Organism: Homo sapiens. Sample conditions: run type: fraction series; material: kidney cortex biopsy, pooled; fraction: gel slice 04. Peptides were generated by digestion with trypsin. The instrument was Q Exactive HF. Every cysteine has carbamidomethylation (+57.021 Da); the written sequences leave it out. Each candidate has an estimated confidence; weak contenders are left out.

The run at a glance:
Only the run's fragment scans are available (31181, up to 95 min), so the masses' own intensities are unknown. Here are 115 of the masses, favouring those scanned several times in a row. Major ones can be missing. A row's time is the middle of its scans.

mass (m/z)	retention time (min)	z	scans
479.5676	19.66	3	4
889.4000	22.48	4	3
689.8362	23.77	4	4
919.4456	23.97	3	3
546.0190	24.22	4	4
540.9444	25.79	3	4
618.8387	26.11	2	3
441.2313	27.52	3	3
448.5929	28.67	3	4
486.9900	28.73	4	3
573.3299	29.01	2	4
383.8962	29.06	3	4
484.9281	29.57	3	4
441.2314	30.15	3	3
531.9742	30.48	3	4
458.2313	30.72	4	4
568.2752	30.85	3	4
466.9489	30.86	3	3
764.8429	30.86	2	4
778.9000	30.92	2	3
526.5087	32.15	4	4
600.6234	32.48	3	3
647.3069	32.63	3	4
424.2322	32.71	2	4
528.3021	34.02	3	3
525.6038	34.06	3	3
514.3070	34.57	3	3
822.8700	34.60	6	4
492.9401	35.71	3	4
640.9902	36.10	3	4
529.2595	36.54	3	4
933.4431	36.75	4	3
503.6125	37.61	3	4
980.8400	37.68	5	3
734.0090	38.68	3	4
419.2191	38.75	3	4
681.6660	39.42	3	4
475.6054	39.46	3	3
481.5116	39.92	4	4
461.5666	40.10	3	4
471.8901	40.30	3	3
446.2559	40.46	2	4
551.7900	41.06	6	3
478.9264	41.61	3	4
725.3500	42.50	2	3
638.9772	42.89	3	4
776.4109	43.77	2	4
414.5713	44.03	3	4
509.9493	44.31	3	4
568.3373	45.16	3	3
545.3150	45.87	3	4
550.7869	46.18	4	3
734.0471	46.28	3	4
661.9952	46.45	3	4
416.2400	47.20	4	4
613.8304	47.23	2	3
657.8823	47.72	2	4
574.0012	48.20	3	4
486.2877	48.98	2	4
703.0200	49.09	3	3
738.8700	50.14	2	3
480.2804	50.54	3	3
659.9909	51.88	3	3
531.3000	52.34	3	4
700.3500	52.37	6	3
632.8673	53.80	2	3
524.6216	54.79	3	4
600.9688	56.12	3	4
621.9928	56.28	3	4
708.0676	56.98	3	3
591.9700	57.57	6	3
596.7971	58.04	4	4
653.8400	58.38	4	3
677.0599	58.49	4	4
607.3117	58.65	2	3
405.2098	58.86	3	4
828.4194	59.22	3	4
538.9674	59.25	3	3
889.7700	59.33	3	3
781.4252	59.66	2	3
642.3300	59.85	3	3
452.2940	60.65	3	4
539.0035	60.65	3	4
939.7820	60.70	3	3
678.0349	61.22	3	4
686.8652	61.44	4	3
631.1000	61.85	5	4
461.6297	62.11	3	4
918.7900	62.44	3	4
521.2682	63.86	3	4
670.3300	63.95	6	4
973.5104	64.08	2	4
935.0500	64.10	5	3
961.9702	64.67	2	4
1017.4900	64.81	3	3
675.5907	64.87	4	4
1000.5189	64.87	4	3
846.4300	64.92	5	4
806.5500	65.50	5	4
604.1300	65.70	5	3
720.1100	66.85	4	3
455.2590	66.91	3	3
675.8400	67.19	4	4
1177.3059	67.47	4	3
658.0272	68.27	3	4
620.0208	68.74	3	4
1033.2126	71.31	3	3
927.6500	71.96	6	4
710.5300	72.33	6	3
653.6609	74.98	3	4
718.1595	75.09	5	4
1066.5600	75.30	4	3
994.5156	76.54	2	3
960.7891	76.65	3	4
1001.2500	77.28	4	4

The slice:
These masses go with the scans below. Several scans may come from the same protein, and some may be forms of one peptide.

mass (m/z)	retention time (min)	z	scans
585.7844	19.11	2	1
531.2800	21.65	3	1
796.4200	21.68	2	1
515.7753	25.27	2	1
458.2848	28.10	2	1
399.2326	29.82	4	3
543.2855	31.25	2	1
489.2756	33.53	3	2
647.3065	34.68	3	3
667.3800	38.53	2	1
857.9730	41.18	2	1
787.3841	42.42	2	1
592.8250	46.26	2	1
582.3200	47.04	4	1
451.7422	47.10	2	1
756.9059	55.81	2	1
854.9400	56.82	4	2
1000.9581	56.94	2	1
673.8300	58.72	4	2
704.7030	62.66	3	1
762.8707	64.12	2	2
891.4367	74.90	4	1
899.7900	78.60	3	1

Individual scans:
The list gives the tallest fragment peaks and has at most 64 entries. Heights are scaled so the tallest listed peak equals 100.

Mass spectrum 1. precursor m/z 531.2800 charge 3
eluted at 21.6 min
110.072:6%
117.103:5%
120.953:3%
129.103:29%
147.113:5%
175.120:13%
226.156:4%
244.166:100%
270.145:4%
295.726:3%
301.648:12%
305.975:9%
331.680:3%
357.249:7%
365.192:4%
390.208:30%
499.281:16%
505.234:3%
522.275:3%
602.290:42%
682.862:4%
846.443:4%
Candidates: {"VQHKQQQLPDGTGR": 0.90}
Protein: Spectrin beta chain, non-erythrocytic 2 (SPTBN2, O15020)
Fragment annotation:
110.072  immonium H
175.120  y1
301.648  y6 2+
365.192  b3
390.208  y4
505.234  y5
522.275  int QHKQ
602.290  y6
682.862  y12 2+

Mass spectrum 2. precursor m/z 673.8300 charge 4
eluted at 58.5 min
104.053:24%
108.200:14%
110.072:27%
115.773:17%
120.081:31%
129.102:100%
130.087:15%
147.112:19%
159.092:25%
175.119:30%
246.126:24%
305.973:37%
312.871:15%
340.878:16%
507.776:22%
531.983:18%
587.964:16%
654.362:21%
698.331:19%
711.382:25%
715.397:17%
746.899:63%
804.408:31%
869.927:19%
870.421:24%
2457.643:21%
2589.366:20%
Candidates: {"KLEDFMSTMDANGERIHGLLEAGR picked at isotope +2": 0.90}
Protein: Spectrin beta chain, non-erythrocytic 2 (SPTBN2, O15020)
Fragment annotation:
104.053  immonium M
110.072  immonium H
120.081  immonium F
175.119  y1
654.362  y12 2+
711.382  y13 2+
715.397  y7
746.899  y14 2+
804.408  y15 2+
869.927  y16 2+
870.421  y16 2+ M+1

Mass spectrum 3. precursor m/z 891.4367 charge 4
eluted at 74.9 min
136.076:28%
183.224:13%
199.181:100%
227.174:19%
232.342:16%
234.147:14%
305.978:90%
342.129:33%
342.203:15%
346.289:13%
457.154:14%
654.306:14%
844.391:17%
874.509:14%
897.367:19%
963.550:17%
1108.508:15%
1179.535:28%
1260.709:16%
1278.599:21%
Candidates: {"LLDPEDVNVDQPDEKSIITYVATYYHYFSK": 0.60}
Protein: Spectrin beta chain, non-erythrocytic 2 (SPTBN2, O15020), if the peptide is right
Fragment annotation:
136.076  immonium Y
199.181  a2
227.174  b2
234.147  y2
342.129  int DPE
342.203  b3
457.154  int DPED
654.306  int PEDVNV
844.391  y6
1108.508  y8
1179.535  y9
1278.599  y10

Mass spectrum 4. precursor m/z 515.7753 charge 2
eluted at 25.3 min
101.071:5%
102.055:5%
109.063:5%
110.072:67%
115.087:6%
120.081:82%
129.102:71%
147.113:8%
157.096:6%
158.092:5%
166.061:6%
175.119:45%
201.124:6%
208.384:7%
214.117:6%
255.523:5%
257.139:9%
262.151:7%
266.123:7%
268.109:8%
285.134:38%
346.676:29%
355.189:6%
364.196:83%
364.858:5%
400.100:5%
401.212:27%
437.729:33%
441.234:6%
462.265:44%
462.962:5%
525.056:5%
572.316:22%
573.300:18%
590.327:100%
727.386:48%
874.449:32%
Candidates: {"GVFHQTVSR": 0.99}
Protein: Collagen alpha-1(VI) chain (COL6A1, P12109)
Fragment annotation:
101.071  immonium Q
110.072  immonium H
120.081  immonium F
129.102  a2
157.096  b2
158.092  y1-NH3
175.119  y1
201.124  int TV
257.139  int FH-CO
262.151  y2
266.123  int HQ
285.134  int FH
355.189  y6-H2O 2+
364.196  y6 2+
437.729  y7 2+
462.265  y4
572.316  y5-H2O
573.300  y5-NH3
590.327  y5
727.386  y6
874.449  y7

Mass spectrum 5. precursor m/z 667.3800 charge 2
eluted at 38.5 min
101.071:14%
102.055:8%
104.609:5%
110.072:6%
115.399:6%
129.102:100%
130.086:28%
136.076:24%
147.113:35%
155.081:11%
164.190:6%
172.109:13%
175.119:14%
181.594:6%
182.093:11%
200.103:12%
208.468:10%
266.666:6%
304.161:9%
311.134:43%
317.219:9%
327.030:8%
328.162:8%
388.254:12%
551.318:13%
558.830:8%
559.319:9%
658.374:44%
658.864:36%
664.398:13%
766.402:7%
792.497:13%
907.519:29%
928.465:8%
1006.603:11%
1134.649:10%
Candidates: {"QAQVDKLYAGLK": 0.99}
Protein: Spectrin beta chain, non-erythrocytic 2 (SPTBN2, O15020)
Fragment annotation:
101.071  a1
129.102  y1-H2O
130.086  y1-NH3
136.076  immonium Y
147.113  y1
172.109  a2
182.093  b2-H2O
200.103  b2
311.134  b3-NH3
317.219  y3
328.162  b3
388.254  y4
551.318  y5
558.830  y10-H2O 2+
559.319  y10-NH3 2+
658.374  parent-H2O 2+
658.864  parent-NH3 2+
664.398  y6
766.402  b7-NH3
792.497  y7
907.519  y8
1006.603  y9
1134.649  y10

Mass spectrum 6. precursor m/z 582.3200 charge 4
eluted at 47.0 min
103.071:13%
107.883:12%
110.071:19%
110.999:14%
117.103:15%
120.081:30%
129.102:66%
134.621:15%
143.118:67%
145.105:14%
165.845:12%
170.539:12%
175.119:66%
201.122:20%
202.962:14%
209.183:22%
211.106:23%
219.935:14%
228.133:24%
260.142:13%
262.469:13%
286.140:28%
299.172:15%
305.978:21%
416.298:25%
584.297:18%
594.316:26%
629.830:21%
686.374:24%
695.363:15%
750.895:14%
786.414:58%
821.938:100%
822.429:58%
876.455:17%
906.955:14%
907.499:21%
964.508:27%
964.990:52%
Candidates: {"VQAVDAVAAELAAERYHDIKR picked at isotope +1": 0.99}
Protein: Spectrin beta chain, non-erythrocytic 2 (SPTBN2, O15020)
Fragment annotation:
110.071  immonium H
175.119  y1
211.106  b2-NH3
228.133  b2
286.140  int AVD
299.172  b3
416.298  y3
584.297  b6
594.316  y9 2+
629.830  y10 2+
686.374  y11 2+
750.895  y12 2+
786.414  y13 2+
821.938  y14 2+
964.508  y17 2+

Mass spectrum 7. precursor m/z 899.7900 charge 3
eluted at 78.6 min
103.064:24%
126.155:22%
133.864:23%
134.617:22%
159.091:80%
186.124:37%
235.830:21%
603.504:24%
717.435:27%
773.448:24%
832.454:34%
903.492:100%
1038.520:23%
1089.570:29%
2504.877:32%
Candidates: {"DKESFYPLIDVNWWADSAVTLAR picked at isotope +1": 0.55}
Protein: NBAS subunit of NRZ tethering complex (NBAS, A2RRP1), if the peptide is right
Fragment annotation:
159.091  immonium W
717.435  y7
832.454  y8
903.492  y9
1089.570  y10

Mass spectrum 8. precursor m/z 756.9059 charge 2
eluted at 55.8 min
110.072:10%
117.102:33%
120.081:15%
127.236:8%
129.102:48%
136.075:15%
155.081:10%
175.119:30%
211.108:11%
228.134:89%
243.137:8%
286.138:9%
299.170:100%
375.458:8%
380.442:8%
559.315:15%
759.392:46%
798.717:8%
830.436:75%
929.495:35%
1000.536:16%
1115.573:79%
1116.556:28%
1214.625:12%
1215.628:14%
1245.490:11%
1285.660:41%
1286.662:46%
Candidates: {"VQAVDAVAAELAAER": 0.99}
Protein: Spectrin beta chain, non-erythrocytic 2 (SPTBN2, O15020)
Fragment annotation:
175.119  y1
211.108  b2-NH3
228.134  b2
286.138  int AVD
299.170  b3
559.315  y5
759.392  y7
830.436  y8
929.495  y9
1000.536  y10
1115.573  y11
1214.625  y12
1215.628  y12 M+1
1285.660  y13
1286.662  y13 M+1

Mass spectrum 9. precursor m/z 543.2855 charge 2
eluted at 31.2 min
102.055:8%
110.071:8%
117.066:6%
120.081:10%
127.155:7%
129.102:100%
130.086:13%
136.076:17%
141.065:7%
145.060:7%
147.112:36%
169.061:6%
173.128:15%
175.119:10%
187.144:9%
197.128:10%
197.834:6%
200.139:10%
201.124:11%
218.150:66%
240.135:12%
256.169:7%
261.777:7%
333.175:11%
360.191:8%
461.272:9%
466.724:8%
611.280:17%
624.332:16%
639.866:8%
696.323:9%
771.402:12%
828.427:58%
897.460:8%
Candidates: {"GSLGFYKDAK": 0.99}
Protein: Spectrin beta chain, non-erythrocytic 2 (SPTBN2, O15020)
Fragment annotation:
117.066  a2
120.081  immonium F
129.102  y1-H2O
130.086  y1-NH3
136.076  immonium Y
145.060  b2
147.112  y1
200.139  y2-H2O
201.124  y2-NH3
218.150  y2
240.135  b3-H2O
333.175  y3
461.272  y4
624.332  y5
771.402  y6
828.427  y7

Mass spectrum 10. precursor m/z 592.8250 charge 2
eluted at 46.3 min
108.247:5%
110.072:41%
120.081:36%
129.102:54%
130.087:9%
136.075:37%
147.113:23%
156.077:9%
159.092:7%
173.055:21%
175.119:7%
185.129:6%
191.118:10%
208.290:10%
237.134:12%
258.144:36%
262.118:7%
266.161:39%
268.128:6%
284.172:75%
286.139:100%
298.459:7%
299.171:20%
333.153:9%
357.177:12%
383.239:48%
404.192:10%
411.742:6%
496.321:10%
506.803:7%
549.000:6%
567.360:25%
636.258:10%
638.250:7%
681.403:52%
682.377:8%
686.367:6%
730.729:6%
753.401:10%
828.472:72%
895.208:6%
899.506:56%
Candidates: {"DGLAFNAIVHK": 0.99}
Protein: Spectrin beta chain, non-erythrocytic 2 (SPTBN2, O15020)
Fragment annotation:
110.072  immonium H
120.081  immonium F
129.102  y1-H2O
130.087  y1-NH3
147.113  y1
173.055  b2
185.129  int LA
237.134  int VH
258.144  a3
262.118  int FN
266.161  y2-H2O
268.128  b3-H2O
284.172  y2
286.139  b3
299.171  int NAI
333.153  int AFN
357.177  b4
383.239  y3
404.192  int AFNA
496.321  y4
506.803  y9 2+
567.360  y5
681.403  y6
828.472  y7
899.506  y8

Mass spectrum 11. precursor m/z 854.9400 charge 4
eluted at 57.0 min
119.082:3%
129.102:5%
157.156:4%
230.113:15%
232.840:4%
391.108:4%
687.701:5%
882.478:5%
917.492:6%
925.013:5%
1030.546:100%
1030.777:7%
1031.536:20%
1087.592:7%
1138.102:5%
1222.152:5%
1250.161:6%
Candidates: {"TQTAVASEEGPATLPEAEALLAQHAALRGEVER picked at isotope +1": 0.50}
Protein: Spectrin beta chain, non-erythrocytic 2 (SPTBN2, O15020), if the peptide is right
Fragment annotation:
230.113  b2
917.492  y17 2+
1030.546  y19 2+
1250.161  y24 2+

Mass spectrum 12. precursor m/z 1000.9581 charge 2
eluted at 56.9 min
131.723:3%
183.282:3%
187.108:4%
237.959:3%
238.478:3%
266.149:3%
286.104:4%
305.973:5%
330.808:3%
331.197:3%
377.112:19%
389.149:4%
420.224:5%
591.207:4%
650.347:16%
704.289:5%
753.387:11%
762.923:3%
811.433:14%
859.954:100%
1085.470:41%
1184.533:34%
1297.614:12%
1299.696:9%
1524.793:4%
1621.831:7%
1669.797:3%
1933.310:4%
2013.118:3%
Candidates: {"DVTCDLIVGCDGAYSTVR": 0.90}
Protein: Kynurenine 3-monooxygenase (KMO, O15229)
Fragment annotation:
187.108  a2
377.112  int TCD
389.149  int CDL
591.207  b5
704.289  b6
753.387  y7
1085.470  y10
1184.533  y11
1297.614  y12

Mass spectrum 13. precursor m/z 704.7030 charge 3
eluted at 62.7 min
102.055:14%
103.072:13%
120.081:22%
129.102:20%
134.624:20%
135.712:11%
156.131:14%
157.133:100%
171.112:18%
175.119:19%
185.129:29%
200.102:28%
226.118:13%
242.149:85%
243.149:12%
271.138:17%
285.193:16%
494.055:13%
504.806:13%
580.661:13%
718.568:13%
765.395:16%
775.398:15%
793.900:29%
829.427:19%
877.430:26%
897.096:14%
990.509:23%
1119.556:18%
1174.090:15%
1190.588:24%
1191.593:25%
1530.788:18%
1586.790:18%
Candidates: {"ALGAAAAGPELAELQEMWKR": 0.99}
Protein: Spectrin beta chain, non-erythrocytic 2 (SPTBN2, O15020)
Fragment annotation:
102.055  immonium E
157.133  a2
171.112  int LG
175.119  y1
185.129  b2
200.102  int GAA
226.118  int AGP
242.149  b3
271.138  int GAAA
765.395  y12 2+
793.900  y13 2+
829.427  y14 2+
877.430  y6
990.509  y7
1119.556  y8
1190.588  y9
1191.593  y9 M+1
1586.790  y13

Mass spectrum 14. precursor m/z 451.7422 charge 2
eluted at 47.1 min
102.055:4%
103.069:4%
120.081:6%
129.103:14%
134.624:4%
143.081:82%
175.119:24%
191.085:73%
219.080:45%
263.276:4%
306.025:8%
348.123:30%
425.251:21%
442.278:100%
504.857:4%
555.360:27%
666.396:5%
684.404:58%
Candidates: {"SMEIPGLR": 0.99}
Protein: Tenascin (TNC, P24821)
Fragment annotation:
102.055  immonium E
175.119  y1
191.085  a2
219.080  b2
348.123  b3
425.251  y4-NH3
442.278  y4
555.360  y5
666.396  y6-H2O
684.404  y6

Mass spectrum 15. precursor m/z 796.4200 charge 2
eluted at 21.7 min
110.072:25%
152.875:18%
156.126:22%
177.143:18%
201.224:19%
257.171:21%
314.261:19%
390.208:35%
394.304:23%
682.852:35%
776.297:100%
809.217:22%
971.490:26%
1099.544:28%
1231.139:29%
Candidates: {"VQHKQQQLPDGTGR": 0.90}
Protein: Spectrin beta chain, non-erythrocytic 2 (SPTBN2, O15020)
Fragment annotation:
110.072  immonium H
390.208  y4
682.852  y12 2+
971.490  y9
1099.544  y10

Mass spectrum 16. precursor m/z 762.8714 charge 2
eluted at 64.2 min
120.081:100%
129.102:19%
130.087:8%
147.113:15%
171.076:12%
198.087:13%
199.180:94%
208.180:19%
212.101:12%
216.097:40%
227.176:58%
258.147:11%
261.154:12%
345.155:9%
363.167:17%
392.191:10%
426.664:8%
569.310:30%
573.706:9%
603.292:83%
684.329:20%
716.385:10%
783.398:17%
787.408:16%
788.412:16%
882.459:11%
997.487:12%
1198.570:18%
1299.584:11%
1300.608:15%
Candidates: {"NTFMMIALPNMNK": 0.99}
Protein: Kynurenine 3-monooxygenase (KMO, O15229)
Fragment annotation:
120.081  immonium F
129.102  y1-H2O
130.087  y1-NH3
147.113  y1
198.087  b2-H2O
212.101  int PN
216.097  b2
261.154  y2
345.155  b3-H2O
363.167  b3
392.191  y3
603.292  y5
716.385  y6
787.408  y7
788.412  y7 M+1

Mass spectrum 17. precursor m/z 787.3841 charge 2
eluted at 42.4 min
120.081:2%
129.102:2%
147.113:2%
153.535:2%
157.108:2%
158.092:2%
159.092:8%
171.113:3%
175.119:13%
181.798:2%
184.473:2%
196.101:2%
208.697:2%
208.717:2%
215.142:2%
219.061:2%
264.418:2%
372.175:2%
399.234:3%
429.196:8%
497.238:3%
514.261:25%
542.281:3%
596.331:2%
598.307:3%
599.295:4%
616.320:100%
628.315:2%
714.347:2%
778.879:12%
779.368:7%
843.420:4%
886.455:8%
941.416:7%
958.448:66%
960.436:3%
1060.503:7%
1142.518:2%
Candidates: {"RLEDISEDPSWAR": 0.99}
Protein: Sodium/glucose cotransporter 2 (SLC5A2, P31639)
Fragment annotation:
157.108  y1-H2O
158.092  y1-NH3
159.092  immonium W
175.119  y1
399.234  b3
497.238  b4-NH3
514.261  b4
598.307  y5-H2O
599.295  y5-NH3
616.320  y5
778.879  parent-NH3 2+
843.420  b7
941.416  b8-NH3
958.448  b8
1060.503  y9
1142.518  b10

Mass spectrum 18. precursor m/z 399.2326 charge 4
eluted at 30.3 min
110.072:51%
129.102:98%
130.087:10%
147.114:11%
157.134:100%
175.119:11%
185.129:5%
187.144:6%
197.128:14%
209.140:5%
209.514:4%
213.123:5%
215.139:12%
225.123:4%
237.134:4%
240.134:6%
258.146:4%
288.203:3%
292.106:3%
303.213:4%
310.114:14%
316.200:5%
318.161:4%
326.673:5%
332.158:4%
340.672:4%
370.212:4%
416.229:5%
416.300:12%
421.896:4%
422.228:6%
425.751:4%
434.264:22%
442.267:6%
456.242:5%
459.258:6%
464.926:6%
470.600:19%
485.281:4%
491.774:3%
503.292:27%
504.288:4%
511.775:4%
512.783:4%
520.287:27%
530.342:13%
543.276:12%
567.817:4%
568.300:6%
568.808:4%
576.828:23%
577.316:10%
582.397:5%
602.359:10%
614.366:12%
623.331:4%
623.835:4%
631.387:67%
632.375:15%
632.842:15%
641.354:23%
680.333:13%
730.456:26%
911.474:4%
Candidates: {"AIKELGDHVTNLRK": 0.99}
Protein: Ferritin heavy chain (FTH1, P02794)
Fragment annotation:
110.072  immonium H
129.102  y1-H2O
130.087  y1-NH3
147.114  y1
157.134  a2
185.129  b2
209.140  int HV-CO
213.123  b4-NH3 2+
237.134  int HV
240.134  int KE-H2O
258.146  int KE
303.213  y2
310.114  int GDH
316.200  y5 2+
416.300  y3
425.751  y7-NH3 2+
434.264  y7 2+
442.267  b4
470.600  y12 3+
485.281  int TNLR
491.774  y8 2+
511.775  y9-NH3 2+
520.287  y9 2+
530.342  y4
567.817  y10-H2O 2+
576.828  y10 2+
614.366  y5-NH3
631.387  y5
632.842  y11-NH3 2+
641.354  y11 2+
730.456  y6

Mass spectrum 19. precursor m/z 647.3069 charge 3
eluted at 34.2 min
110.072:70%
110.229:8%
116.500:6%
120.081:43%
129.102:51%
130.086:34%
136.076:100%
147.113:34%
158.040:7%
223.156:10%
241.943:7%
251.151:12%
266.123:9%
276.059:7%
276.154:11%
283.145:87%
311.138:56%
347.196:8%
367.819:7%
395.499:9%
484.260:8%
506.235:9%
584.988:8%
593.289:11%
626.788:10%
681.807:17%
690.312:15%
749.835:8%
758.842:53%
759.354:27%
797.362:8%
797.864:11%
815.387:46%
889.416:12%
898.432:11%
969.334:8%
Candidates: {"YFLHQSHEEREHAEK": 0.99}
Protein: Ferritin heavy chain (FTH1, P02794)
Fragment annotation:
110.072  immonium H
120.081  immonium F
129.102  y1-H2O
130.086  y1-NH3
136.076  immonium Y
147.113  y1
223.156  int LH-CO
251.151  int LH
266.123  int HQ
276.154  y2
283.145  a2
311.138  b2
347.196  y3
506.235  y12 3+
681.807  y11-NH3 2+
690.312  y11 2+
749.835  y12-H2O 2+
758.842  y12 2+
759.354  b6-NH3
797.362  b12 2+
797.864  b12 2+ M+1
815.387  y13 2+
898.432  y7

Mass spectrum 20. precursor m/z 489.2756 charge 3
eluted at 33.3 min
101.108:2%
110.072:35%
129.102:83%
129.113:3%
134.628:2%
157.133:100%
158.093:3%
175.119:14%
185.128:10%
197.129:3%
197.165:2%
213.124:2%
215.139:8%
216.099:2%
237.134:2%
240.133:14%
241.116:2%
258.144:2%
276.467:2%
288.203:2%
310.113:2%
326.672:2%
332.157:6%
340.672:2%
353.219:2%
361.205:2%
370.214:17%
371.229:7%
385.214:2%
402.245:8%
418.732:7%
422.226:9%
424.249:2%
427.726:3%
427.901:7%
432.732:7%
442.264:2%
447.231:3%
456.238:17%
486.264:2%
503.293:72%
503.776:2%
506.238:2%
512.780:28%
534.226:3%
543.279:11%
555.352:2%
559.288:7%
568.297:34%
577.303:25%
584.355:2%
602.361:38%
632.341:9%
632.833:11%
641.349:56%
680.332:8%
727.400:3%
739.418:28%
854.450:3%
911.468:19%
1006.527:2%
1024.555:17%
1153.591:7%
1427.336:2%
Relative to scan 18, the neutral mass is about 128.10 Da lighter. Shared peaks include that scan's b2 and b4. Shifted by that mass: that scan's y2 to 175.119 (y1 here), y3 to 288.203 (y2 here), y4 to 402.245 (y3 here), y5 to 503.293 (y4 here), y6 to 602.361 (y5 here).
Candidates: {"AIKELGDHVTNLR": 0.99}
Protein: Ferritin heavy chain (FTH1, P02794)
Fragment annotation:
101.108  immonium K
110.072  immonium H
129.113  immonium R
157.133  a2
158.093  y1-NH3
175.119  y1
185.128  b2
213.124  b4-NH3 2+
216.099  int TN
237.134  int HV
240.133  int KE-H2O
258.144  int KE
288.203  y2
310.113  int GDH
353.219  int IKE-H2O
361.205  y6-H2O 2+
370.214  y6 2+
371.229  int IKE
385.214  y3-NH3
402.245  y3
424.249  b4-H2O
427.726  y7 2+
427.901  y11 3+
432.732  b8 2+
442.264  b4
447.231  y8-H2O 2+
456.238  y8 2+
486.264  y4-NH3
503.293  y4
503.776  y9-H2O 2+
512.780  y9 2+
555.352  b5
568.297  y10-H2O 2+
577.303  y10 2+
584.355  y5-H2O
602.361  y5
632.341  y11-H2O 2+
632.833  y11-NH3 2+
641.349  y11 2+
727.400  b7
739.418  y6
854.450  y7
911.468  y8
1024.555  y9
1153.591  y10

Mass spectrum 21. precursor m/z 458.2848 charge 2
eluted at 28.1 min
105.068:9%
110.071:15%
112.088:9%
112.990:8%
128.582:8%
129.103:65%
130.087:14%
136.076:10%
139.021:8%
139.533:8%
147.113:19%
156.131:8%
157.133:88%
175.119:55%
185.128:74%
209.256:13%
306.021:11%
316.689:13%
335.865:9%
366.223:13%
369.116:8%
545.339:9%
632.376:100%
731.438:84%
Candidates: {"ALVSEKLR": 0.95}
Protein: Spectrin beta chain, non-erythrocytic 2 (SPTBN2, O15020)
Fragment annotation:
112.088  immonium R-NH3
157.133  a2
175.119  y1
185.128  b2
316.689  y5 2+
366.223  y6 2+
545.339  y4
632.376  y5
731.438  y6

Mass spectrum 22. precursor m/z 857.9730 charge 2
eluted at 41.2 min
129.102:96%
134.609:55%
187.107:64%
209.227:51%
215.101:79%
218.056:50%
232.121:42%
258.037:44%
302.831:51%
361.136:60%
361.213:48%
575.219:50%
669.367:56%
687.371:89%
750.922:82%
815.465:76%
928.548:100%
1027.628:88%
Candidates: {"DVSSADLVIKNQQGIK": 0.90}
Protein: Spectrin beta chain, non-erythrocytic 2 (SPTBN2, O15020)
Fragment annotation:
129.102  y1-H2O
187.107  a2
215.101  b2
687.371  y6
750.922  y14 2+
815.465  y7
928.548  y8

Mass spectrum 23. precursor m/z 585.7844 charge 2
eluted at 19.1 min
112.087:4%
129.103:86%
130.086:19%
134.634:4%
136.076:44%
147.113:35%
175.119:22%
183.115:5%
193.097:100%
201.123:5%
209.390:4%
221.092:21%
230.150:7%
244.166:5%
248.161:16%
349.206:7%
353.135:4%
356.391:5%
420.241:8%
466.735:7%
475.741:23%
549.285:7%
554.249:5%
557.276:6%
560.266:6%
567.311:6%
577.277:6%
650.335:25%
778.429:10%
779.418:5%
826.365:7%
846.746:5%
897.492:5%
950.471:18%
Candidates: {"GYGDKTEATTK": 0.99}
Protein: NBAS subunit of NRZ tethering complex (NBAS, A2RRP1)
Fragment annotation:
129.103  y1-H2O
130.086  y1-NH3
136.076  immonium Y
147.113  y1
193.097  a2
221.092  b2
230.150  y2-H2O
248.161  y2
349.206  y3
420.241  y4
466.735  y9-H2O 2+
475.741  y9 2+
549.285  y5
557.276  y10 2+
577.277  parent-NH3 2+
650.335  y6
778.429  y7
950.471  y9

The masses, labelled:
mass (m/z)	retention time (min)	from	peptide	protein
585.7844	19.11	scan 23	GYGDKTEATTK	NBAS
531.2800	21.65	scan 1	VQHKQQQLPDGTGR	SPTBN2
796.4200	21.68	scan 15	VQHKQQQLPDGTGR	SPTBN2
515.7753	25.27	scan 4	GVFHQTVSR	COL6A1
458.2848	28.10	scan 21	ALVSEKLR	SPTBN2
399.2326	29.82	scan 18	AIKELGDHVTNLRK	FTH1
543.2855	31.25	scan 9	GSLGFYKDAK	SPTBN2
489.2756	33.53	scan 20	AIKELGDHVTNLR	FTH1
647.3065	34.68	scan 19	YFLHQSHEEREHAEK	FTH1
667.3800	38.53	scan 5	QAQVDKLYAGLK	SPTBN2
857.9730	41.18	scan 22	DVSSADLVIKNQQGIK	SPTBN2
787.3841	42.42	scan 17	RLEDISEDPSWAR	SLC5A2
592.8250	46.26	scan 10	DGLAFNAIVHK	SPTBN2
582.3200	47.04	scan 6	VQAVDAVAAELAAERYHDIKR picked at isotope +1	SPTBN2
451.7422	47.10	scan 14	SMEIPGLR	TNC
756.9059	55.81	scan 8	VQAVDAVAAELAAER	SPTBN2
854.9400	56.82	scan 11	TQTAVASEEGPATLPEAEALLAQHAALRGEVER picked at isotope +1 (uncertain)	SPTBN2, if the peptide is right
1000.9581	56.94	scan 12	DVTCDLIVGCDGAYSTVR	KMO
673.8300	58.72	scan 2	KLEDFMSTMDANGERIHGLLEAGR picked at isotope +2	SPTBN2
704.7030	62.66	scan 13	ALGAAAAGPELAELQEMWKR	SPTBN2
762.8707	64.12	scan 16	NTFMMIALPNMNK	KMO
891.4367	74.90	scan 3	LLDPEDVNVDQPDEKSIITYVATYYHYFSK (uncertain)	SPTBN2, if the peptide is right
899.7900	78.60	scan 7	DKESFYPLIDVNWWADSAVTLAR picked at isotope +1 (uncertain)	NBAS, if the peptide is right

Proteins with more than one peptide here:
- Scans 1, 2, 5, 6, 8, 9, 10, 13, 15, 21 and 22: 10 peptides of Spectrin beta chain, non-erythrocytic 2 (SPTBN2, O15020). These scans cover residues 207-217, 481-501, 1213-1236, 1352-1359, 1553-1572, 1669-1680, 1817-1830, 1938-1953 and 2253-2262 of its 2390 residues. Scans 3 and 11 may belong here too.
- Scans 12 and 16: 2 peptides of Kynurenine 3-monooxygenase (KMO, O15229). These scans cover residues 157-174 and 219-231 of its 486 residues.
- Scans 18, 19 and 20: 3 peptides of Ferritin heavy chain (FTH1, P02794). These scans cover residues 55-69 and 145-158 of its 183 residues.